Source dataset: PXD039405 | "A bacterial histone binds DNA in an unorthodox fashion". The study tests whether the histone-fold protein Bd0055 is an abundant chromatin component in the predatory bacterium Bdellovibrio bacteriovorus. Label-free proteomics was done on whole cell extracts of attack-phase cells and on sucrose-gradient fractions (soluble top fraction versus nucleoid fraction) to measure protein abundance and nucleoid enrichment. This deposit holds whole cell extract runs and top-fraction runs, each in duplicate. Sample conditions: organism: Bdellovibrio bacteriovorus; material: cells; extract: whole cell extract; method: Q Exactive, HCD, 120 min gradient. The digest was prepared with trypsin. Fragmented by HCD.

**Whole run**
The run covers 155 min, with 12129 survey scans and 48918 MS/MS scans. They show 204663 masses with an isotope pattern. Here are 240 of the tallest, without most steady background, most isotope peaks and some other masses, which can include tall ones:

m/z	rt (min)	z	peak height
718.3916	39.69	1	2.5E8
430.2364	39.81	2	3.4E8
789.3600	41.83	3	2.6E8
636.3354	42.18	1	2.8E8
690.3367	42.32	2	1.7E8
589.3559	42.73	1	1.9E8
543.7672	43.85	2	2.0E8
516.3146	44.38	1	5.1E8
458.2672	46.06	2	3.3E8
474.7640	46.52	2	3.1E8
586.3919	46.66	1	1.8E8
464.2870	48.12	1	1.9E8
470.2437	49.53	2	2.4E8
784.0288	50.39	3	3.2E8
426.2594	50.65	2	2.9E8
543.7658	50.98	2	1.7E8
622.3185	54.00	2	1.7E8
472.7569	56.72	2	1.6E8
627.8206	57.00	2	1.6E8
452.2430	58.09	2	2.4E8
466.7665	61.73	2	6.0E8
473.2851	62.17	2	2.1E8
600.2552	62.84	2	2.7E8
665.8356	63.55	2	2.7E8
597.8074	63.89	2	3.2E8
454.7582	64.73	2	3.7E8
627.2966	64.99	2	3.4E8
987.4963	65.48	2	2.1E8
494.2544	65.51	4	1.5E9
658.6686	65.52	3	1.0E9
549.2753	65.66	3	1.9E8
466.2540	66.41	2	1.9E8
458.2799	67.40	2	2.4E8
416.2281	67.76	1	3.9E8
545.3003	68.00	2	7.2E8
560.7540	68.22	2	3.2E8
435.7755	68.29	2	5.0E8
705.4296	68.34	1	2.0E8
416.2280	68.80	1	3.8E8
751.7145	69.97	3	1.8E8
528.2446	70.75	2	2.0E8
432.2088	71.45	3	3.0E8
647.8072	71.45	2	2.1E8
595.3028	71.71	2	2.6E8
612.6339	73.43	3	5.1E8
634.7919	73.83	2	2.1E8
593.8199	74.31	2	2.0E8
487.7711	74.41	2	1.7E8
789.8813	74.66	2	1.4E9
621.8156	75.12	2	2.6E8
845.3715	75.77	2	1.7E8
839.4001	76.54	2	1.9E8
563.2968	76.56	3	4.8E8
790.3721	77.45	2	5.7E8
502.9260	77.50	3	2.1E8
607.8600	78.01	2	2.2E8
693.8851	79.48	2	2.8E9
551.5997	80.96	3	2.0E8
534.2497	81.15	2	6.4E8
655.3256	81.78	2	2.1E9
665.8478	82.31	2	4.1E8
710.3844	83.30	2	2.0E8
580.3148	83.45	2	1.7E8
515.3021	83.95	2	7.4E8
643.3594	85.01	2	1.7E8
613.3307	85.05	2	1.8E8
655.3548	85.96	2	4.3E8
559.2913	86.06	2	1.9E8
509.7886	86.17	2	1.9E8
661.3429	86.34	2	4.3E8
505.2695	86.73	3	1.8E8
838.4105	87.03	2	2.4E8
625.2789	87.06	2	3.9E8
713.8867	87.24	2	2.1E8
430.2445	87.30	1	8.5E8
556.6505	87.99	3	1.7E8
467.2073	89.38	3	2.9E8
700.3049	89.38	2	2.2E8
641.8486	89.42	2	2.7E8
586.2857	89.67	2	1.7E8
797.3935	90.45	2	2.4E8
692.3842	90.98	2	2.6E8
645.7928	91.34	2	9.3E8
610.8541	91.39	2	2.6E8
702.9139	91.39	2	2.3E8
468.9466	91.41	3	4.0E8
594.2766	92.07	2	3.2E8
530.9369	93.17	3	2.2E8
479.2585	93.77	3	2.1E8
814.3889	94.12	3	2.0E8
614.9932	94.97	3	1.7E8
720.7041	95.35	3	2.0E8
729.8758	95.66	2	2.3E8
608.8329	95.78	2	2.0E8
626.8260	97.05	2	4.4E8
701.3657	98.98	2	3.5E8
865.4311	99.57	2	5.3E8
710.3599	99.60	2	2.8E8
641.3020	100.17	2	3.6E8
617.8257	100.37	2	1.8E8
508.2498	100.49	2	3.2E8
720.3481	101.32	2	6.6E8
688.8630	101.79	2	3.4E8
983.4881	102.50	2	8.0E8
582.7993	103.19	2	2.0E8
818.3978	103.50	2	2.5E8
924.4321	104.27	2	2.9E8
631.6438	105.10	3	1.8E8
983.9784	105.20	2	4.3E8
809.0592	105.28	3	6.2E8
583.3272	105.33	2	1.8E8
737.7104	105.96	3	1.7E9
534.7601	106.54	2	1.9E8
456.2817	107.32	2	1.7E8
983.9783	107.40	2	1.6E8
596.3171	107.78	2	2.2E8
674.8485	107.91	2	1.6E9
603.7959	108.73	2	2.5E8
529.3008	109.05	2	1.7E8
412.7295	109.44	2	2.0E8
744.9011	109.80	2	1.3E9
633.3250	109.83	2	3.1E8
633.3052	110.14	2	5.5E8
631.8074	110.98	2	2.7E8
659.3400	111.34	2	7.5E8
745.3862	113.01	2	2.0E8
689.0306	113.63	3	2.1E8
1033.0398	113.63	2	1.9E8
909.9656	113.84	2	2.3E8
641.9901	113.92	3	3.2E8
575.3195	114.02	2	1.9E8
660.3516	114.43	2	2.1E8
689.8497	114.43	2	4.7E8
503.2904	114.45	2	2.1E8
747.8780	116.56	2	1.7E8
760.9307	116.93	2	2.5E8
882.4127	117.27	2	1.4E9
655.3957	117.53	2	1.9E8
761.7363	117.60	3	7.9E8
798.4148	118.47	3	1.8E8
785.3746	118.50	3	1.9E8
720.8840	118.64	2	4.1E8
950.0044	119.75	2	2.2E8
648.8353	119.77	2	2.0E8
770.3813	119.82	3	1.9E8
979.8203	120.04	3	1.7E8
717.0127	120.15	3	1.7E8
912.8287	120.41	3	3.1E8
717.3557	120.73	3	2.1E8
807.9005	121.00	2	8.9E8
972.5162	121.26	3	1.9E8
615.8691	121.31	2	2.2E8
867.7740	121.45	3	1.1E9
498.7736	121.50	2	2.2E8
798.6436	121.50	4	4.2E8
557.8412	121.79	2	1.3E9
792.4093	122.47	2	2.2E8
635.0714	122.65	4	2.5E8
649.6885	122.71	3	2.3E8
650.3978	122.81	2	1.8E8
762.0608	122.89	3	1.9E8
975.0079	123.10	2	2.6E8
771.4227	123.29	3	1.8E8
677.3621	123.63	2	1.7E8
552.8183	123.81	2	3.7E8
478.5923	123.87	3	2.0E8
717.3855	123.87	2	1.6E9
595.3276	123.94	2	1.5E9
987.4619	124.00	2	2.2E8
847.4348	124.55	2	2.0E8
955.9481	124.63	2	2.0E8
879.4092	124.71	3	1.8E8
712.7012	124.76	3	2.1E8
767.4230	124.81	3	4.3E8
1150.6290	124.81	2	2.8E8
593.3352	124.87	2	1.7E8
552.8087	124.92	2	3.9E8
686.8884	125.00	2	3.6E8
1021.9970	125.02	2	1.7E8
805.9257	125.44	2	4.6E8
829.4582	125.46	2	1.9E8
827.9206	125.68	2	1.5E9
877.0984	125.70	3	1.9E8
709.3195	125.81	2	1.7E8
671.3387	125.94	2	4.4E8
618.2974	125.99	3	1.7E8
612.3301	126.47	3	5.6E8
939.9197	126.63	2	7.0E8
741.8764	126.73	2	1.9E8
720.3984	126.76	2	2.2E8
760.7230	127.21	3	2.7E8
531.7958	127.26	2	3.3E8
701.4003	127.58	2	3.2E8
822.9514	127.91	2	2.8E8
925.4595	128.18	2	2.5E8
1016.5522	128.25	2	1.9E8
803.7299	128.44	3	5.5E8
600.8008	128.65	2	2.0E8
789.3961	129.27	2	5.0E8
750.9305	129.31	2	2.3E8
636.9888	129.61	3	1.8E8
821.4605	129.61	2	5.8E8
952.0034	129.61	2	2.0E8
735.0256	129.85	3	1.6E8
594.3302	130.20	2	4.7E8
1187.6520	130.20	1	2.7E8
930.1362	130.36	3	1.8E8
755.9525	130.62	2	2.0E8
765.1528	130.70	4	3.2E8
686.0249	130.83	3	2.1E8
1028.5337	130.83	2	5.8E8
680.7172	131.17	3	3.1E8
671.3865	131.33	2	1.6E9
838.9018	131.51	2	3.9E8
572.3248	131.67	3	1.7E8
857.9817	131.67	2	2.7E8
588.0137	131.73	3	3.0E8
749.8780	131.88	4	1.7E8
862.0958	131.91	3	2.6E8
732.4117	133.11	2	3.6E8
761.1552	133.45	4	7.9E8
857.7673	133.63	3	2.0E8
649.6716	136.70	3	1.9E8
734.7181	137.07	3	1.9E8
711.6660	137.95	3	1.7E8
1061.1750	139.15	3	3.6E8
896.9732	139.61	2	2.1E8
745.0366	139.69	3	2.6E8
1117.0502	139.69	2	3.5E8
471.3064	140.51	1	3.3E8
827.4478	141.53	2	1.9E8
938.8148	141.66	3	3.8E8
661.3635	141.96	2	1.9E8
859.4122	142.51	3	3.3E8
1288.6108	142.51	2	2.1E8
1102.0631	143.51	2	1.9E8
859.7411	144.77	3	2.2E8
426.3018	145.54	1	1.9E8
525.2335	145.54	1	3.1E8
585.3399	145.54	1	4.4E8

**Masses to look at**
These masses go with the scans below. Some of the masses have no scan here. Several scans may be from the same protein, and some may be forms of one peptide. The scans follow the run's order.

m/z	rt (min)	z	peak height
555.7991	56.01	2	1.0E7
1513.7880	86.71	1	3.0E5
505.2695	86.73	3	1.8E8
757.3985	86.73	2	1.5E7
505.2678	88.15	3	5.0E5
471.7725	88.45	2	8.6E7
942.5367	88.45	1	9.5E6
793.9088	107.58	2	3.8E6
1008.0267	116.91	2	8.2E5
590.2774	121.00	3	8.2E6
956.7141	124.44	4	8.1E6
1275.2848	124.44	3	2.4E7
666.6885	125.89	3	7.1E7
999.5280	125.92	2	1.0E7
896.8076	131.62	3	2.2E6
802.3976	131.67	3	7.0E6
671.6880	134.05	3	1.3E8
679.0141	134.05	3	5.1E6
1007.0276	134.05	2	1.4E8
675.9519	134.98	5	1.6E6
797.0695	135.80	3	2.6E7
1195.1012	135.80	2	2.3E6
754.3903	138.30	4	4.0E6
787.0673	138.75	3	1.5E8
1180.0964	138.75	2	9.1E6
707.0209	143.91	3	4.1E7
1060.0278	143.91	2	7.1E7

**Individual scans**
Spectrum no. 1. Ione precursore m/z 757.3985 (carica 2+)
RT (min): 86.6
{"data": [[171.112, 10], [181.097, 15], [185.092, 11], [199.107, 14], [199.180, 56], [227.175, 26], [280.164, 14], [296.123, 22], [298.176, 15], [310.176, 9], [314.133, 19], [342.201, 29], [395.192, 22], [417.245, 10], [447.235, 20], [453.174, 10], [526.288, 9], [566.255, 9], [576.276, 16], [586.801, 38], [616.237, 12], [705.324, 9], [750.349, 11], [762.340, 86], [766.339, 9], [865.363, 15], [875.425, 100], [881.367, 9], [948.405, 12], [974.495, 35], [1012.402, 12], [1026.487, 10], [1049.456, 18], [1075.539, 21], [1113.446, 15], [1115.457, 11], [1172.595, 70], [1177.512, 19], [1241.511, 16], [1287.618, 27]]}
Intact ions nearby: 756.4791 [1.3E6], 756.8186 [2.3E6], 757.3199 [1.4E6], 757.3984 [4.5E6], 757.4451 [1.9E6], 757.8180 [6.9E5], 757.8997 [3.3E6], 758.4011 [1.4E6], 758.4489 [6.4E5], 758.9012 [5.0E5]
Sequence: LLDPTVIGEEHYK
Confidence: 0.99
Other candidates: none
Source protein: ATP synthase subunit beta (atpD, Q6MGM7)
Peak labels: [(171.112, "internal IG"), (181.097, "internal PT-H2O"), (199.107, "internal PT"), (199.180, "a2"), (227.175, "b2"), (280.164, "internal PTV-H2O"), (296.123, "internal DPT-H2O"), (298.176, "internal PTV"), (310.176, "y2"), (314.133, "internal DPT"), (342.201, "b3"), (447.235, "y3"), (453.174, "internal GEEH"), (576.276, "y4"), (586.801, "y10²⁺"), (705.324, "y5"), (762.340, "y6"), (875.425, "y7"), (974.495, "y8"), (1075.539, "y9"), (1172.595, "y10"), (1287.618, "y11")]
Probable co-eluting peptide: DGVGATM(+15.99)DSMDLER (2+), giving y3 417.245, y6 750.349, y8 1012.402, y11 1241.511

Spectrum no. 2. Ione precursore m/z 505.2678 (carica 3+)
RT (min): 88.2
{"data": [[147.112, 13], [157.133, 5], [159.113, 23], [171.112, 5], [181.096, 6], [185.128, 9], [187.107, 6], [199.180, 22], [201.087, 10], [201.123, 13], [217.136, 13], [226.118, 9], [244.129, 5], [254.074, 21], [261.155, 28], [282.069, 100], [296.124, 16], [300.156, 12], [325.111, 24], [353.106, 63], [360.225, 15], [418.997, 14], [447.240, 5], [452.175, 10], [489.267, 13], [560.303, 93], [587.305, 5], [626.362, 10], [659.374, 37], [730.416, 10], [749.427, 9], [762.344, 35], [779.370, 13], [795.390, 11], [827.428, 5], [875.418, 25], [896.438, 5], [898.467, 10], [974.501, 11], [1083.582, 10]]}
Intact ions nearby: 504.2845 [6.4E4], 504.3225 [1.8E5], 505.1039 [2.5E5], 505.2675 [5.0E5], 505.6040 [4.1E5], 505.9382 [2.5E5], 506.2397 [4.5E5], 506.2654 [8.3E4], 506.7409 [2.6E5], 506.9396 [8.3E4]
Same neutral mass as scan 1, at another charge, but 2 min later. The peaks in common include that scan's y3, y6, y7 and y8.
Sequence: LLDPTVIGEEHYK
Confidence: 0.90
Other candidates: none
Source protein: ATP synthase subunit beta (atpD, Q6MGM7)
Peak labels: [(147.112, "y1"), (199.180, "a2"), (447.240, "y3"), (762.344, "y6"), (875.418, "y7"), (974.501, "y8")]

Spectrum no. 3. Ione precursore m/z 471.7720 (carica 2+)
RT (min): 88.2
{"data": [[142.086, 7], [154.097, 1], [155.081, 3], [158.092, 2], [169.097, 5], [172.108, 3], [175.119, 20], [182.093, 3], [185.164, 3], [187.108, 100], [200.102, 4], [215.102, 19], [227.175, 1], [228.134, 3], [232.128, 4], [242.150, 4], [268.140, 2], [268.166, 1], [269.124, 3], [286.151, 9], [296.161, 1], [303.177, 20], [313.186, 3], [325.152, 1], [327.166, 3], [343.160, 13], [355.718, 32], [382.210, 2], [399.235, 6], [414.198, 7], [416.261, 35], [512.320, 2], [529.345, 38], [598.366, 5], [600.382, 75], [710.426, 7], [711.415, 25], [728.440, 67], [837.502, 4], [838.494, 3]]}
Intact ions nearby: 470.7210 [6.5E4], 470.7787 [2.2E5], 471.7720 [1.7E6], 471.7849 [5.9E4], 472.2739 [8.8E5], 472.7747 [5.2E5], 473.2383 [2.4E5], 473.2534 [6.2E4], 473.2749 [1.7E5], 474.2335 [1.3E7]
Sequence: DVQALLQR
Confidence: 0.99
Other candidates: none
Source protein: ATP synthase subunit beta (atpD, Q6MGM7)
Peak labels: [(158.092, "y1-NH3"), (172.108, "internal QA-CO"), (175.119, "y1"), (187.108, "a2"), (200.102, "internal QA"), (215.102, "b2"), (227.175, "internal LL"), (228.134, "internal VQ"), (242.150, "internal LQ"), (286.151, "y2-NH3"), (303.177, "y2"), (313.186, "internal QAL"), (325.152, "b3-H2O"), (343.160, "b3"), (399.235, "y3-NH3"), (414.198, "b4"), (416.261, "y3"), (512.320, "y4-NH3"), (529.345, "y4"), (600.382, "y5"), (711.415, "y6-NH3"), (728.440, "y6")]

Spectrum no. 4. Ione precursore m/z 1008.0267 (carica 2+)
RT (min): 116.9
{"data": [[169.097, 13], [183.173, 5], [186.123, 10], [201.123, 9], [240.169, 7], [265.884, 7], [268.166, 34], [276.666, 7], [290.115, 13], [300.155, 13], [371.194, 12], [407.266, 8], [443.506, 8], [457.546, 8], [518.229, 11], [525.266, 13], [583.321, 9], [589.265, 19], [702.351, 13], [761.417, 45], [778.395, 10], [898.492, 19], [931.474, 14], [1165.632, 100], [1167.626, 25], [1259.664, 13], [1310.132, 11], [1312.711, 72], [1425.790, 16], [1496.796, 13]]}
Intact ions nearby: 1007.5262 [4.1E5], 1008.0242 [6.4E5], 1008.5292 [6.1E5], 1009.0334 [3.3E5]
Sequence: DIAAM(+15.99)AIFPAVHPLTSTSR at M+1
Confidence: 0.90
Other candidates: none
Source protein: ATP synthase subunit beta (atpD, Q6MGM7)
Peak labels: [(169.097, "internal PA"), (201.123, "a2"), (268.166, "internal PAV"), (290.115, "internal AAM(+15.99)"), (300.155, "b3"), (371.194, "b4"), (518.229, "b5"), (525.266, "b6-CH4SO"), (583.321, "y11²⁺"), (589.265, "b6"), (702.351, "b7"), (761.417, "y7"), (1165.632, "y11"), (1312.711, "y12"), (1425.790, "y13")]

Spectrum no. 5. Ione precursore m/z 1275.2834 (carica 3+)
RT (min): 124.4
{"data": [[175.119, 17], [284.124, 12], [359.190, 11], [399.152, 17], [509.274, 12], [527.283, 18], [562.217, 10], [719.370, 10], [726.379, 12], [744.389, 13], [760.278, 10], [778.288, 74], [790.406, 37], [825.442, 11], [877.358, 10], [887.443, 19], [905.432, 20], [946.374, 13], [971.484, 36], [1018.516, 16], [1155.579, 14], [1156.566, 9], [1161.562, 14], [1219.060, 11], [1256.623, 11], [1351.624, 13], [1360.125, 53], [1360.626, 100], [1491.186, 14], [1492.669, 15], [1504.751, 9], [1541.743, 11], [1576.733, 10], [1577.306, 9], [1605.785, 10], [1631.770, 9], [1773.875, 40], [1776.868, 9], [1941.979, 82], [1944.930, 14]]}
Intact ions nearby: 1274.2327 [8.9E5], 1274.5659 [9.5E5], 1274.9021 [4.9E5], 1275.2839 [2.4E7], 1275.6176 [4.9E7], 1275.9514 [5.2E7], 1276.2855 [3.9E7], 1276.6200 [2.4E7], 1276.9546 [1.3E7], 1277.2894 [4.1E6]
Sequence: GSITSVQAVYVPADDYTDPAPATTFTHLDATTNLDR
Confidence: 0.90
Other candidates: none
Source protein: ATP synthase subunit beta (atpD, Q6MGM7)
Peak labels: [(175.119, "y1"), (284.124, "internal PAD"), (359.190, "b4"), (399.152, "internal PADD"), (527.283, "b6-H2O"), (562.217, "internal PADDY"), (719.370, "y6"), (726.379, "b8-H2O"), (744.389, "b8"), (790.406, "y7"), (825.442, "b9-H2O"), (887.443, "y16²⁺"), (905.432, "y8"), (971.484, "y18²⁺"), (1018.516, "y9"), (1155.579, "y10"), (1256.623, "y11"), (1351.624, "y25-NH3²⁺"), (1360.125, "y25²⁺"), (1360.626, "y25²⁺ iso1"), (1491.186, "y27²⁺"), (1504.751, "y13"), (1605.785, "y14"), (1631.770, "y30-NH3²⁺"), (1773.875, "y16"), (1941.979, "y18")]

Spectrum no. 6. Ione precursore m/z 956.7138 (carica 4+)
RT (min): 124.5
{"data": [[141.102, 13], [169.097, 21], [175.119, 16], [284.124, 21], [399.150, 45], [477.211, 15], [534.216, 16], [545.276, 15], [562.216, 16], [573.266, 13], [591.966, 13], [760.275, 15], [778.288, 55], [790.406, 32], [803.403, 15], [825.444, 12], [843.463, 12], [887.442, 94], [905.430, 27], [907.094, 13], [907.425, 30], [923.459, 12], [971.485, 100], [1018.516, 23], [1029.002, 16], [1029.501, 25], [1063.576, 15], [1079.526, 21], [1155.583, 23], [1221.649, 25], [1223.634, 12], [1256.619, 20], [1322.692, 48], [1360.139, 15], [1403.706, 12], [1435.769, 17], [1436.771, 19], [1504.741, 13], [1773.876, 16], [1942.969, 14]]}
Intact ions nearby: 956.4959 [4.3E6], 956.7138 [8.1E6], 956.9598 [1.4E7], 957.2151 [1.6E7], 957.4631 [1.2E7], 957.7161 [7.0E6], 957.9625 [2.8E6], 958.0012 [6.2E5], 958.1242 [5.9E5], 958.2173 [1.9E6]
The same neutral mass as scan 5, in a different charge state and at about the same time. Recurring here: that scan's y9, y10, y11, y13, y16, y16²⁺, y18²⁺ and y25²⁺.
Sequence: GSITSVQAVYVPADDYTDPAPATTFTHLDATTNLDR
Confidence: 0.90
Other candidates: none
Source protein: ATP synthase subunit beta (atpD, Q6MGM7)
Peak labels: [(141.102, "internal PA-CO"), (169.097, "internal PA"), (175.119, "y1"), (284.124, "internal PAD"), (399.150, "internal PADD"), (562.216, "internal PADDY"), (591.966, "y16³⁺"), (790.406, "y7"), (803.403, "y14²⁺"), (825.444, "b9-H2O"), (843.463, "b9"), (887.442, "y16²⁺"), (905.430, "y8"), (907.094, "y25³⁺"), (907.425, "y25³⁺ iso1"), (971.485, "y18²⁺"), (1018.516, "y9"), (1029.002, "y19²⁺"), (1029.501, "y19²⁺ iso1"), (1079.526, "y20²⁺"), (1155.583, "y10"), (1256.619, "y11"), (1360.139, "y25²⁺"), (1403.706, "y12"), (1504.741, "y13"), (1773.876, "y16")]

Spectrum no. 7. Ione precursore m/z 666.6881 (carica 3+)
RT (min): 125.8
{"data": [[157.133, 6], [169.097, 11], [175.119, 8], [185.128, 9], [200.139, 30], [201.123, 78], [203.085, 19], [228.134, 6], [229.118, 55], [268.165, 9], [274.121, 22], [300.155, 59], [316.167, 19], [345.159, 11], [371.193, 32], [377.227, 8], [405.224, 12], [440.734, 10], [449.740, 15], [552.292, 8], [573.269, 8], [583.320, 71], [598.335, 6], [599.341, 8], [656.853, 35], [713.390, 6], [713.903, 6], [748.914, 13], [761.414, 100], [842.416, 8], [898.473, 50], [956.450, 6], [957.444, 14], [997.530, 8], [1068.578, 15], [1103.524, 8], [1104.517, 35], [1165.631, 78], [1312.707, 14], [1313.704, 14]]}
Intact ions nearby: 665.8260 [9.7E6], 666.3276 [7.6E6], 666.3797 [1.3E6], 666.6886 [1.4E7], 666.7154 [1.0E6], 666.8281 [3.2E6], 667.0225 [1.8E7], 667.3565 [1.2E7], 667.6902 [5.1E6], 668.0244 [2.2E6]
Sequence: DIAAMAIFPAVHPLTSTSR
Confidence: 0.99
Other candidates: none
Source protein: ATP synthase subunit beta (atpD, Q6MGM7)
Peak labels: [(157.133, "internal IA-CO"), (169.097, "internal PA"), (175.119, "y1"), (185.128, "internal IA"), (201.123, "a2"), (203.085, "internal AM"), (229.118, "b2"), (268.165, "internal PAV"), (274.121, "internal AAM"), (300.155, "b3"), (316.167, "internal MAI"), (345.159, "internal AAMA"), (371.193, "b4"), (405.224, "internal PAVH"), (440.734, "y8-H2O²⁺"), (449.740, "y8²⁺"), (573.269, "b6"), (583.320, "y11²⁺"), (656.853, "y12²⁺"), (713.390, "y13²⁺"), (748.914, "y14²⁺"), (761.414, "y7"), (898.473, "y8"), (1068.578, "y10"), (1165.631, "y11"), (1312.707, "y12"), (1313.704, "y12 iso1")]

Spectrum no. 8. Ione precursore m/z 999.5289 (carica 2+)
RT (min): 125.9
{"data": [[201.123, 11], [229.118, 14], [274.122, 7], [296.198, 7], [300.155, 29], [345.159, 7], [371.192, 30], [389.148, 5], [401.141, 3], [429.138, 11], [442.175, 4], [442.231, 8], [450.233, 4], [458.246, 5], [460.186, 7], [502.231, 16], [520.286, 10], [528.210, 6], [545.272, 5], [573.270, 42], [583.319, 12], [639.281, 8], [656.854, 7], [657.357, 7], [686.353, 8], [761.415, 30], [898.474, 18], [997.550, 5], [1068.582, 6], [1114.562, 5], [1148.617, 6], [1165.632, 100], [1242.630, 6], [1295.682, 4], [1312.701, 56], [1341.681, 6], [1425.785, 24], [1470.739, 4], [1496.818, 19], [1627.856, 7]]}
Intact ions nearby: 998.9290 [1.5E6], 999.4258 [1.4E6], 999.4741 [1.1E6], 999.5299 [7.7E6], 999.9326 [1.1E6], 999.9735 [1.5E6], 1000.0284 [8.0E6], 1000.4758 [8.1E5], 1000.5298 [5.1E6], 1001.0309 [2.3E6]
Same neutral mass as scan 7, in a different charge state and at about the same time. Shared peaks include that scan's b6, y7, y8, y10, y11, y11²⁺, y12 and y12²⁺.
Sequence: DIAAMAIFPAVHPLTSTSR
Confidence: 0.99
Other candidates: none
Source protein: ATP synthase subunit beta (atpD, Q6MGM7)
Peak labels: [(201.123, "a2"), (229.118, "b2"), (274.122, "internal AAM"), (300.155, "b3"), (345.159, "internal AAMA"), (371.192, "b4"), (450.233, "y4"), (502.231, "b5"), (545.272, "a6"), (573.270, "b6"), (583.319, "y11²⁺"), (656.854, "y12²⁺"), (657.357, "y12²⁺ iso1"), (686.353, "b7"), (761.415, "y7"), (898.474, "y8"), (997.550, "y9"), (1068.582, "y10"), (1165.632, "y11"), (1295.682, "y12-NH3"), (1312.701, "y12"), (1425.785, "y13"), (1496.818, "y14"), (1627.856, "y15")]

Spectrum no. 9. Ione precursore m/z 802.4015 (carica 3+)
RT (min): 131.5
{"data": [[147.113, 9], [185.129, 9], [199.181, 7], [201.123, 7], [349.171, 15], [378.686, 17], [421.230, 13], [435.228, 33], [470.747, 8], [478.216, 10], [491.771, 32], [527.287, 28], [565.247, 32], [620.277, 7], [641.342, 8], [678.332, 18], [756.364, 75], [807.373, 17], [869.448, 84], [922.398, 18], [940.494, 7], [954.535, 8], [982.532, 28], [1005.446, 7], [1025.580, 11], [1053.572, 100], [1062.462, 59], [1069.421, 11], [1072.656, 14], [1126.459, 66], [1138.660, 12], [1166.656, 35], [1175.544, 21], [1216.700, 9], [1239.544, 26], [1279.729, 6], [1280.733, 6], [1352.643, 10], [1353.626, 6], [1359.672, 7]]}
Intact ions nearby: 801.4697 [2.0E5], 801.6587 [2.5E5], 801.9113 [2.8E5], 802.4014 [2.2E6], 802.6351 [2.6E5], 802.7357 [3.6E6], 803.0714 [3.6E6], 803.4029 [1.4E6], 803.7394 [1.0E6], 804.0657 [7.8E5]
Sequence: NRELQDIIAILGM(+15.99)DELSESDK
Confidence: 0.99
Other candidates: none
Source protein: ATP synthase subunit beta (atpD, Q6MGM7)
Peak labels: [(147.113, "y1"), (185.129, "internal IA"), (201.123, "internal LS"), (349.171, "y3"), (378.686, "b6²⁺"), (435.228, "b7²⁺"), (478.216, "y4"), (491.771, "b8²⁺"), (527.287, "b9²⁺"), (565.247, "y5"), (620.277, "y11²⁺"), (641.342, "b5"), (678.332, "y6"), (756.364, "b6"), (807.373, "y7"), (869.448, "b7"), (922.398, "y8"), (954.535, "a8"), (982.532, "b8"), (1025.580, "a9"), (1053.572, "b9"), (1062.462, "y10-CH4SO"), (1126.459, "y10"), (1138.660, "a10"), (1166.656, "b10"), (1175.544, "y11-CH4SO"), (1239.544, "y11"), (1279.729, "b11"), (1280.733, "b11 iso1"), (1359.672, "y13-CH4SO")]

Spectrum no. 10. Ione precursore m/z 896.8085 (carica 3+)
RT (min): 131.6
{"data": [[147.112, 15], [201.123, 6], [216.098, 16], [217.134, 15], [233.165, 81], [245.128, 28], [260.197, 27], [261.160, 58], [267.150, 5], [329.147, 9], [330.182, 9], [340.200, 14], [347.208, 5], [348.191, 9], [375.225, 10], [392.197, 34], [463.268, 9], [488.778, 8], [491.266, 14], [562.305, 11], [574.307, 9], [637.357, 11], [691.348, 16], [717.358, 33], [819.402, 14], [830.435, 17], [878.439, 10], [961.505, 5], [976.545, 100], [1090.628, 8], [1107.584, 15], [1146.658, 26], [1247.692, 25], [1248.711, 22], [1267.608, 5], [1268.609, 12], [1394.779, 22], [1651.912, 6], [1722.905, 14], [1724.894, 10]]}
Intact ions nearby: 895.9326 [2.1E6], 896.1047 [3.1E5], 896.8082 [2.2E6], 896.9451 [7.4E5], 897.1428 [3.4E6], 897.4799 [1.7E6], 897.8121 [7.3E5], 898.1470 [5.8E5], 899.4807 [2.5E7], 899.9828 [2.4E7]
Sequence: FLSQPFFVAEQFTGLPGK(+57.02)YVDIK
Confidence: 0.70
Other candidates: something unlisted - 0.30
Source protein: ATP synthase subunit beta (atpD, Q6MGM7), if the peptide is right
Peak labels: [(147.112, "y1"), (201.123, "internal LS"), (216.098, "internal SQ"), (217.134, "internal PF-CO"), (233.165, "a2"), (245.128, "internal PF"), (260.197, "y2"), (261.160, "b2"), (329.147, "internal AEQ"), (330.182, "b3-H2O"), (340.200, "internal PGK(+57.02)"), (348.191, "b3"), (375.225, "y3"), (392.197, "internal PFF"), (488.778, "y8²⁺"), (491.266, "internal PFFV"), (562.305, "internal PFFVA"), (637.357, "y5"), (691.348, "internal PFFVAE"), (717.358, "internal PGK(+57.02)YVD"), (976.545, "y8"), (1146.658, "y10"), (1247.692, "y11"), (1394.779, "y12"), (1722.905, "y15")]

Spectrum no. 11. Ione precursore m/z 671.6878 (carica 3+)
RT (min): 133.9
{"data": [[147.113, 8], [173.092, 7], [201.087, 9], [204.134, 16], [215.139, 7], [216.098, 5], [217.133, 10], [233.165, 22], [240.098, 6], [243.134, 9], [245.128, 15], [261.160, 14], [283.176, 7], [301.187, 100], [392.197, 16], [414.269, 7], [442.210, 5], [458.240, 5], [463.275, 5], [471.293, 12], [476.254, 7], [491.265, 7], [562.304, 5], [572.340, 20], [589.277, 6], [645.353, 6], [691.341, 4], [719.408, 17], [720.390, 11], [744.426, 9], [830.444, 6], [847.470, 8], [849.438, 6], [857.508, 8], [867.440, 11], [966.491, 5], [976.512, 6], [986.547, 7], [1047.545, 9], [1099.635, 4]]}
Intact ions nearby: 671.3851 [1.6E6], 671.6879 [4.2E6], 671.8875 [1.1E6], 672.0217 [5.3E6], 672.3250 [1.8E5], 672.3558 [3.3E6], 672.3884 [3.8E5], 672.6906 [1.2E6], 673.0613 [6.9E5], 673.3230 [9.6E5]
Sequence: FLSQPFFVAEQFTGLPGK
Confidence: 0.99
Other candidates: none
Source protein: ATP synthase subunit beta (atpD, Q6MGM7)
Peak labels: [(147.113, "y1"), (173.092, "internal AE-CO"), (201.087, "internal AE"), (204.134, "y2"), (216.098, "internal SQ"), (217.133, "internal PF-CO"), (233.165, "a2"), (245.128, "internal PF"), (261.160, "b2"), (283.176, "y3-H2O"), (301.187, "y3"), (392.197, "internal PFF"), (414.269, "y4"), (458.240, "b4-H2O"), (471.293, "y5"), (476.254, "b4"), (491.265, "internal PFFV"), (562.304, "internal PFFVA"), (572.340, "y6"), (691.341, "internal PFFVAE"), (719.408, "y7"), (830.444, "y8-NH3"), (847.470, "y8"), (867.440, "b7"), (976.512, "y9"), (1047.545, "y10")]
Probable co-eluting peptide: ELLELVELEVR (2+), giving b2 243.134, y5 645.353, y6 744.426, y7 857.508, y8 986.547, y9 1099.635

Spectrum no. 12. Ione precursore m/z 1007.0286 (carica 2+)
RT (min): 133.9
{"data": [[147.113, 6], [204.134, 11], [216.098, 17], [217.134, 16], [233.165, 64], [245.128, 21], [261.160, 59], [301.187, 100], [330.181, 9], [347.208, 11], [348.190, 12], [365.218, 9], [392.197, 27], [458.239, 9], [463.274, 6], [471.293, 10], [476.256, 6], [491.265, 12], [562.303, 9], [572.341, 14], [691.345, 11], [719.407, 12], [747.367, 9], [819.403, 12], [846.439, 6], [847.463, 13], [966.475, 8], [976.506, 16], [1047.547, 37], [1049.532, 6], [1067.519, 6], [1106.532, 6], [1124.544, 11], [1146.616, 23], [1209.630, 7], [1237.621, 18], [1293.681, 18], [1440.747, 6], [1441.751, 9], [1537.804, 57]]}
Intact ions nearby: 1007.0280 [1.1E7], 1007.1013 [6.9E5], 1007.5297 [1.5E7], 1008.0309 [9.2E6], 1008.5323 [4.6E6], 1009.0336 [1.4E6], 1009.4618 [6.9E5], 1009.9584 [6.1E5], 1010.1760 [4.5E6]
The same neutral mass as scan 11, in a different charge state and at about the same time. Recurring here: scan 11's y2, y3, y5, y6, y7, y8, y9 and y10.
Sequence: FLSQPFFVAEQFTGLPGK
Confidence: 0.99
Other candidates: none
Source protein: ATP synthase subunit beta (atpD, Q6MGM7)
Peak labels: [(147.113, "y1"), (204.134, "y2"), (216.098, "internal SQ"), (217.134, "internal PF-CO"), (233.165, "a2"), (245.128, "internal PF"), (261.160, "b2"), (301.187, "y3"), (330.181, "b3-H2O"), (348.190, "b3"), (392.197, "internal PFF"), (458.239, "b4-H2O"), (471.293, "y5"), (491.265, "internal PFFV"), (562.303, "internal PFFVA"), (572.341, "y6"), (691.345, "internal PFFVAE"), (719.407, "y7"), (847.463, "y8"), (976.506, "y9"), (1047.547, "y10"), (1146.616, "y11"), (1293.681, "y12"), (1440.747, "y13"), (1441.751, "y13 iso1"), (1537.804, "y14")]

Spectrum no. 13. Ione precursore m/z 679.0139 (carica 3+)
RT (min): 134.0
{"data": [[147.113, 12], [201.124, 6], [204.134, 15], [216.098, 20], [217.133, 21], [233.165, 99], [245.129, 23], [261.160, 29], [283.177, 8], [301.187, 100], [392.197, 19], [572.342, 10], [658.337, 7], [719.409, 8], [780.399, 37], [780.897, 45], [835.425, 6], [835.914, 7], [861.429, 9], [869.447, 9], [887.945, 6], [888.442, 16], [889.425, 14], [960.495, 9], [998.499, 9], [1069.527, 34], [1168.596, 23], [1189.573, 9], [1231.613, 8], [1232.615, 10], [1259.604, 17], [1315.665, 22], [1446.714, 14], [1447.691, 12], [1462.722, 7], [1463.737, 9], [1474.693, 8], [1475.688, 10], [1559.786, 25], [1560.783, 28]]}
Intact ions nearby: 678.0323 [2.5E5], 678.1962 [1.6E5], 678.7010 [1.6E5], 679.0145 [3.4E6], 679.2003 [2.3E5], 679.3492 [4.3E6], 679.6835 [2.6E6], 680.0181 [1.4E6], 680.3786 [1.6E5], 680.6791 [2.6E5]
Against scan 12, this peptide measures about 21.98 Da heavier. Recurring here: scan 12's b2, y1, y2, y3, y6 and y7. Shifted by that mass: that scan's y9 to 998.499, y10 to 1069.527, y11 to 1168.596, y12 to 1315.665, y13 to 1462.722.
Sequence: FLSQPFFVAEQFTGLPGK, carrying a sodium ion in place of a proton (+21.982 Da) at an undetermined site
Confidence: 0.90
Other candidates: none
Source protein: ATP synthase subunit beta (atpD, Q6MGM7)
Peak labels: [(147.113, "y1"), (201.124, "internal LS"), (204.134, "y2"), (216.098, "internal SQ"), (217.133, "internal PF-CO"), (233.165, "a2"), (245.129, "internal PF"), (261.160, "b2"), (283.177, "y3-H2O"), (301.187, "y3"), (392.197, "internal PFF"), (572.342, "y6"), (658.337, "y12²⁺"), (719.409, "y7"), (780.399, "y14²⁺"), (780.897, "y14²⁺ iso1"), (835.425, "y15-H2O²⁺"), (835.914, "y15-NH3²⁺"), (887.945, "y16²⁺"), (998.499, "y9"), (1069.527, "y10"), (1168.596, "y11"), (1315.665, "y12"), (1462.722, "y13"), (1463.737, "y13 iso1"), (1559.786, "y14"), (1560.783, "y14 iso1")]

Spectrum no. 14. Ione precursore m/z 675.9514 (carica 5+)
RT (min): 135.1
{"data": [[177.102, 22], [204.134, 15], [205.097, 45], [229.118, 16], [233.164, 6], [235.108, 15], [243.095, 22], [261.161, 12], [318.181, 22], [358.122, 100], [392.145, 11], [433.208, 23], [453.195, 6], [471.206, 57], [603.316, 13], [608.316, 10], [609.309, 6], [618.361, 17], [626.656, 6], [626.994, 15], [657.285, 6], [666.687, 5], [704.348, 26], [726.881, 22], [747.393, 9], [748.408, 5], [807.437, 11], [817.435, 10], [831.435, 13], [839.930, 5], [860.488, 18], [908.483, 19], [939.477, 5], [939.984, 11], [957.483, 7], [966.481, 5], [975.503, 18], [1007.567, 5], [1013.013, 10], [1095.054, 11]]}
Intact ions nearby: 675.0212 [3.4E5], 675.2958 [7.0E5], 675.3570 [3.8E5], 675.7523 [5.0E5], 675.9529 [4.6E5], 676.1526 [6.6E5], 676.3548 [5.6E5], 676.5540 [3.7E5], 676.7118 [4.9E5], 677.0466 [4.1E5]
Sequence: GFREILDGKHDALPEQAFYLVGTIEDAIEK at M+1
Confidence: 0.90
Other candidates: none
Source protein: ATP synthase subunit beta (atpD, Q6MGM7)
Peak labels: [(177.102, "a2"), (205.097, "b2"), (603.316, "b5"), (626.656, "b17³⁺"), (626.994, "b17³⁺ iso1"), (704.348, "y6"), (726.881, "b13²⁺"), (817.435, "y7"), (831.435, "b7"), (839.930, "b15²⁺"), (939.477, "b17²⁺"), (939.984, "b17²⁺ iso1"), (957.483, "y9-H2O"), (975.503, "y9"), (1013.013, "b18²⁺")]

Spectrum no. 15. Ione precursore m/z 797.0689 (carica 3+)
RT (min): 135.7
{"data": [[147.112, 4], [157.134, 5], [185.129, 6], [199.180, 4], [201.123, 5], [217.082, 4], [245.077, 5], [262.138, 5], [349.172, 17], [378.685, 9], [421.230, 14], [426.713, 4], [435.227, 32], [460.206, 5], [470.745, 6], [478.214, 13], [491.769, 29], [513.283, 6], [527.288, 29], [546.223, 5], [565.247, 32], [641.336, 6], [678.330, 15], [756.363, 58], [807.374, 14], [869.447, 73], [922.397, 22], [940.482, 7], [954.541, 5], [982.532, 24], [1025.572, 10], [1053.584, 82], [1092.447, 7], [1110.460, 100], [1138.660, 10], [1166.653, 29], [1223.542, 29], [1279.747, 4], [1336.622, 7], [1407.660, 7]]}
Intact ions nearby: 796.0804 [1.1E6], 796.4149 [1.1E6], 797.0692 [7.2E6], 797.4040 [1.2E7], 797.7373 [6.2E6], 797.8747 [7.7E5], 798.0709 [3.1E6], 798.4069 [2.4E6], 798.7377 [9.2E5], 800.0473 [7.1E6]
Against scan 9, this peptide measures about 16.00 Da lighter. Recurring here: scan 9's b11, y1, y3, y4, y5, y6, y7 and y8. Shifted by that mass: that scan's y10 to 1110.460, y11 to 1223.542.
Sequence: NRELQDIIAILGMDELSESDK
Confidence: 0.99
Other candidates: none
Source protein: ATP synthase subunit beta (atpD, Q6MGM7)
Peak labels: [(147.112, "y1"), (157.134, "internal IA-CO"), (185.129, "internal IA"), (201.123, "internal LS"), (217.082, "internal SE"), (245.077, "internal DE"), (262.138, "y2"), (349.172, "y3"), (378.685, "b6²⁺"), (426.713, "b7-NH3²⁺"), (435.227, "b7²⁺"), (460.206, "y4-H2O"), (478.214, "y4"), (491.769, "b8²⁺"), (513.283, "b4"), (527.288, "b9²⁺"), (565.247, "y5"), (641.336, "b5"), (678.330, "y6"), (756.363, "b6"), (807.374, "y7"), (869.447, "b7"), (922.397, "y8"), (954.541, "a8"), (982.532, "b8"), (1092.447, "y10-H2O"), (1110.460, "y10"), (1138.660, "a10"), (1166.653, "b10"), (1223.542, "y11"), (1279.747, "b11"), (1336.622, "y12"), (1407.660, "y13")]

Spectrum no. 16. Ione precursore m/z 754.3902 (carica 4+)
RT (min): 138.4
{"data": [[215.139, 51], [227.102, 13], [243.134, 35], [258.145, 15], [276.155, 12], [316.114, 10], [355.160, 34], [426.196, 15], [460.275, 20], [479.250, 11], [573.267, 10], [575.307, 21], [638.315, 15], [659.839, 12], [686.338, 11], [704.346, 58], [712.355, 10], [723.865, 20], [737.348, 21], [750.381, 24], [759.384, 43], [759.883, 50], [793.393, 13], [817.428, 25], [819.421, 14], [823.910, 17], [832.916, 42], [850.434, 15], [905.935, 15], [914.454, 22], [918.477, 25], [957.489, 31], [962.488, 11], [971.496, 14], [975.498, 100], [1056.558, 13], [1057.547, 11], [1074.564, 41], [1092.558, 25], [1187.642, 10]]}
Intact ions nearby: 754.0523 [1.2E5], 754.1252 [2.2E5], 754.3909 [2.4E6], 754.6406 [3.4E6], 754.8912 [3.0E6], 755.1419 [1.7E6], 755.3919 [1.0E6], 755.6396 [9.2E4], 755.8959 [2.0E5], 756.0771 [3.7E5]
Sequence: EILDGKHDALPEQAFYLVGTIEDAIEK
Confidence: 0.99
Other candidates: none
Source protein: ATP synthase subunit beta (atpD, Q6MGM7)
Peak labels: [(215.139, "a2"), (227.102, "internal PE"), (243.134, "b2"), (258.145, "y2-H2O"), (276.155, "y2"), (316.114, "internal EDA"), (355.160, "internal PEQ"), (426.196, "internal PEQA"), (460.275, "y4"), (479.250, "y9-H2O²⁺"), (573.267, "internal PEQAF"), (575.307, "y5"), (659.839, "b12²⁺"), (686.338, "y6-H2O"), (704.346, "y6"), (723.865, "b13²⁺"), (750.381, "b14-H2O²⁺"), (759.384, "b14²⁺"), (759.883, "b14²⁺ iso1"), (817.428, "y7"), (823.910, "b15-H2O²⁺"), (832.916, "b15²⁺"), (905.935, "b16-NH3²⁺"), (914.454, "b16²⁺"), (918.477, "y8"), (957.489, "y9-H2O"), (975.498, "y9"), (1056.558, "y10-H2O"), (1057.547, "y10-NH3"), (1074.564, "y10"), (1092.558, "b10"), (1187.642, "y11")]

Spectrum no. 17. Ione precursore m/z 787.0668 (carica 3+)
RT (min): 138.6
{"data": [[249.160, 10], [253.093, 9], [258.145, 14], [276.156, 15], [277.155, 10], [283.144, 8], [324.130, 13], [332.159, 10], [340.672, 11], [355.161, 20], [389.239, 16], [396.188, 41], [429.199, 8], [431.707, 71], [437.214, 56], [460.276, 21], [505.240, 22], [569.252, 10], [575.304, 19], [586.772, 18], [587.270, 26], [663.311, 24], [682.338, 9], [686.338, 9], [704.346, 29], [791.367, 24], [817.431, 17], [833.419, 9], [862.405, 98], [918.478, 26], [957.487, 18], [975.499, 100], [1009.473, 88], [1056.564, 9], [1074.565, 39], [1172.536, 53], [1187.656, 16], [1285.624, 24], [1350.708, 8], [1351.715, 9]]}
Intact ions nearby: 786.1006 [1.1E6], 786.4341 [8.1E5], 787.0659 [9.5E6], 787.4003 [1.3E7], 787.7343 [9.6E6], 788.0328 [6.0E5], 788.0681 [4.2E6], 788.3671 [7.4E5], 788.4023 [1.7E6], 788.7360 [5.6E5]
Compared with scan 16, the neutral mass is about 655.35 Da lighter. The peaks in common include that scan's y4, y5, y6, y7, y8, y9, y10 and y11. Shifted by that mass, divided by the ion's charge: scan 16's b10 to 437.214 (b4 here), b12²⁺ to 332.159 (b6²⁺ here), b13²⁺ to 396.188 (b7²⁺ here), b14²⁺ to 431.707 (b8²⁺ here), b15²⁺ to 505.240 (b9²⁺ here).
Sequence: HDALPEQAFYLVGTIEDAIEK
Confidence: 0.99
Other candidates: none
Source protein: ATP synthase subunit beta (atpD, Q6MGM7)
Peak labels: [(249.160, "internal YL-CO"), (253.093, "b2"), (258.145, "y2-H2O"), (276.156, "y2"), (277.155, "internal YL"), (324.130, "b3"), (332.159, "b6²⁺"), (355.161, "internal PEQ"), (389.239, "y3"), (396.188, "b7²⁺"), (429.199, "internal IEDA"), (431.707, "b8²⁺"), (437.214, "b4"), (460.276, "y4"), (505.240, "b9²⁺"), (575.304, "y5"), (586.772, "b10²⁺"), (587.270, "b10²⁺ iso1"), (663.311, "b6"), (686.338, "y6-H2O"), (704.346, "y6"), (791.367, "b7"), (817.431, "y7"), (862.405, "b8"), (918.478, "y8"), (957.487, "y9-H2O"), (975.499, "y9"), (1009.473, "b9"), (1056.564, "y10-H2O"), (1074.565, "y10"), (1172.536, "b10"), (1187.656, "y11"), (1285.624, "b11"), (1350.708, "y12"), (1351.715, "y12 iso1")]

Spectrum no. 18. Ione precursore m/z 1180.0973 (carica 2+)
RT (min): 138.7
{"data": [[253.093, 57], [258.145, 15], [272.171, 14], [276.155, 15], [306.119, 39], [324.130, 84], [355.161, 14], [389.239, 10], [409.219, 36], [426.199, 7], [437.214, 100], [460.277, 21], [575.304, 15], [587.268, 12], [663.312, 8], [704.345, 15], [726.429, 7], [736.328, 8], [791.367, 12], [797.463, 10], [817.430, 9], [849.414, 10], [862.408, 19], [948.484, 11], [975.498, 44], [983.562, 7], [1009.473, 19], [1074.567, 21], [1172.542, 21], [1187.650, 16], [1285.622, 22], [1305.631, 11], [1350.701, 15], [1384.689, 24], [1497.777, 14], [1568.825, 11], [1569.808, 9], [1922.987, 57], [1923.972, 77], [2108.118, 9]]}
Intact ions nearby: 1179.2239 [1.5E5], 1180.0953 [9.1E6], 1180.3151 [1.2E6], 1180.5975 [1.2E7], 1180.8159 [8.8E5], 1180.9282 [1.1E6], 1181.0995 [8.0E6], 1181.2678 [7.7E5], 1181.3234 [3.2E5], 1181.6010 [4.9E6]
Same neutral mass as scan 17, at another charge and at about the same time. Shared peaks include scan 17's y3, y4, y5, y6, y7, y9, y10 and y11.
Sequence: HDALPEQAFYLVGTIEDAIEK
Confidence: 0.99
Other candidates: none
Source protein: ATP synthase subunit beta (atpD, Q6MGM7)
Peak labels: [(253.093, "b2"), (258.145, "y2-H2O"), (276.155, "y2"), (306.119, "b3-H2O"), (324.130, "b3"), (355.161, "internal PEQ"), (389.239, "y3"), (409.219, "a4"), (426.199, "internal PEQA"), (437.214, "b4"), (460.277, "y4"), (575.304, "y5"), (663.312, "b6"), (704.345, "y6"), (736.328, "internal PEQAFY"), (791.367, "b7"), (817.430, "y7"), (862.408, "b8"), (975.498, "y9"), (1009.473, "b9"), (1074.567, "y10"), (1172.542, "b10"), (1187.650, "y11"), (1285.622, "b11"), (1384.689, "b12"), (1497.777, "y13"), (1568.825, "y14"), (1922.987, "y17")]

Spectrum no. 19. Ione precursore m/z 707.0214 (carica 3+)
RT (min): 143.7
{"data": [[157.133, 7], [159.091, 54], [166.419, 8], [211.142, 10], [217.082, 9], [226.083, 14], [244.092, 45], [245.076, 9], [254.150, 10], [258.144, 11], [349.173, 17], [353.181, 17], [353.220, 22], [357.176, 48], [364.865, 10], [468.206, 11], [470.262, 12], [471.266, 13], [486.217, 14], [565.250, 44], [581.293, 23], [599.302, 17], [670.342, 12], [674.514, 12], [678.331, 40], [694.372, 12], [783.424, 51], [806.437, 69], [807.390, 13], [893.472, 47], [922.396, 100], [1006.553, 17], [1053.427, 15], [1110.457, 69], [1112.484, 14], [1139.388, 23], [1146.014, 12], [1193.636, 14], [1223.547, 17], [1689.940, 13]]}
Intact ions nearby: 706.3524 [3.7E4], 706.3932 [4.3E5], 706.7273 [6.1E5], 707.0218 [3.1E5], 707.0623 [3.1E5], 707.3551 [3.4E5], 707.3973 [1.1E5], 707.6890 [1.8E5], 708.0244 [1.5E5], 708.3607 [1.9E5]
Relative to scan 15, the neutral mass is about 270.14 Da lighter. Recurring here: scan 15's y3, y5, y6, y8, y10 and y11. Shifted by that mass: scan 15's b6 to 486.217 (b4 here), b7 to 599.302 (b5 here).
Sequence: ELQDIIAILGMDELSESDK
Confidence: 0.99
Other candidates: none
Source protein: ATP synthase subunit beta (atpD, Q6MGM7)
Peak labels: [(217.082, "internal SE"), (244.092, "internal QD"), (245.076, "internal DE"), (349.173, "y3"), (353.181, "b3-H2O"), (357.176, "internal LQD"), (468.206, "b4-H2O"), (470.262, "internal LQDI"), (486.217, "b4"), (565.250, "y5"), (581.293, "b5-H2O"), (599.302, "b5"), (678.331, "y6"), (694.372, "b6-H2O"), (783.424, "b7"), (922.396, "y8"), (1053.427, "y9"), (1110.457, "y10"), (1223.547, "y11")]

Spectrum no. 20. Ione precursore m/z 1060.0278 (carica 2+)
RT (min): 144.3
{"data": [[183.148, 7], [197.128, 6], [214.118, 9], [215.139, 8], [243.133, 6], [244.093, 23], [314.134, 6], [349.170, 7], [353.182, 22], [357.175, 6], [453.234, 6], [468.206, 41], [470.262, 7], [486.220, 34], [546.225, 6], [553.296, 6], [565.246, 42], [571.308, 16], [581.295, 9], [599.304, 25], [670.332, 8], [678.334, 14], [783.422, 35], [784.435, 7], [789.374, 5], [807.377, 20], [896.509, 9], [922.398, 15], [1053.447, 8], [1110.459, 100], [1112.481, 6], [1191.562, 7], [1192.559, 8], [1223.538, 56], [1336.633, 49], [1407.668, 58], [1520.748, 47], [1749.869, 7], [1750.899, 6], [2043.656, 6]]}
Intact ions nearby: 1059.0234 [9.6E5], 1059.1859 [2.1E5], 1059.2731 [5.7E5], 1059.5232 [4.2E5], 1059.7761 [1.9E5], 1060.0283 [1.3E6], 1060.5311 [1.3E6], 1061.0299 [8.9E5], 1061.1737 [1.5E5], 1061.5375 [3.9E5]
The same neutral mass as scan 19, in a different charge state. Shared peaks include that scan's b7, y3, y5, y6, y8, y9, y10 and y11.
Sequence: ELQDIIAILGMDELSESDK
Confidence: 0.99
Other candidates: none
Source protein: ATP synthase subunit beta (atpD, Q6MGM7)
Peak labels: [(215.139, "a2"), (243.133, "b2"), (244.093, "internal QD"), (349.170, "y3"), (353.182, "b3-H2O"), (357.175, "internal LQD"), (468.206, "b4-H2O"), (470.262, "internal LQDI"), (486.220, "b4"), (565.246, "y5"), (571.308, "a5"), (581.295, "b5-H2O"), (599.304, "b5"), (678.334, "y6"), (783.422, "b7"), (789.374, "y7-H2O"), (807.377, "y7"), (896.509, "b8"), (922.398, "y8"), (1053.447, "y9"), (1110.459, "y10"), (1223.538, "y11"), (1336.633, "y12"), (1407.668, "y13"), (1520.748, "y14")]

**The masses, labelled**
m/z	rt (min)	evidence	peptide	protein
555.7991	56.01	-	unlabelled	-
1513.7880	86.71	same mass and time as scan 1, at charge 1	LLDPTVIGEEHYK	atpD
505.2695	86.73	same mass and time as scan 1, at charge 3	LLDPTVIGEEHYK	atpD
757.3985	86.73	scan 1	LLDPTVIGEEHYK	atpD
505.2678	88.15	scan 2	LLDPTVIGEEHYK	atpD
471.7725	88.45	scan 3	DVQALLQR	atpD
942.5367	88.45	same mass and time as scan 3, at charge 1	DVQALLQR	atpD
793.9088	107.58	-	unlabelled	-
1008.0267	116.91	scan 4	DIAAM(+15.99)AIFPAVHPLTSTSR at M+1	atpD
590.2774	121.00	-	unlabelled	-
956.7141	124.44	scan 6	GSITSVQAVYVPADDYTDPAPATTFTHLDATTNLDR	atpD
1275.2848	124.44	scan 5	GSITSVQAVYVPADDYTDPAPATTFTHLDATTNLDR	atpD
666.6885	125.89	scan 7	DIAAMAIFPAVHPLTSTSR	atpD
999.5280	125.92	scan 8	DIAAMAIFPAVHPLTSTSR	atpD
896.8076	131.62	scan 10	FLSQPFFVAEQFTGLPGK(+57.02)YVDIK (uncertain)	atpD, if the peptide is right
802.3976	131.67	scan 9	NRELQDIIAILGM(+15.99)DELSESDK	atpD
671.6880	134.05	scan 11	FLSQPFFVAEQFTGLPGK	atpD
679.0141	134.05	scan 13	FLSQPFFVAEQFTGLPGK with a sodium ion in place of a proton (+21.982 Da); the site is not settled	atpD
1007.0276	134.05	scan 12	FLSQPFFVAEQFTGLPGK	atpD
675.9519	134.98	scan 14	GFREILDGKHDALPEQAFYLVGTIEDAIEK at M+1	atpD
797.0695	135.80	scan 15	NRELQDIIAILGMDELSESDK	atpD
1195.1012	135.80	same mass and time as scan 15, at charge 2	NRELQDIIAILGMDELSESDK	atpD
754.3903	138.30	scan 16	EILDGKHDALPEQAFYLVGTIEDAIEK	atpD
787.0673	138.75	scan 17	HDALPEQAFYLVGTIEDAIEK	atpD
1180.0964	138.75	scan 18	HDALPEQAFYLVGTIEDAIEK	atpD
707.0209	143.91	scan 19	ELQDIIAILGMDELSESDK	atpD
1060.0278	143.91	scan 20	ELQDIIAILGMDELSESDK	atpD

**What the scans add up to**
- Scans 1, 2, 3, 4, 5, 6, 7, 8, 9, 11, 12, 13, 14, 15, 16, 17, 18, 19 and 20: 10 peptides of ATP synthase subunit beta (atpD, Q6MGM7). These scans cover residues 295-362, 366-394, 406-423 and 433-462 of its 468 residues. Scan 10 may belong here too.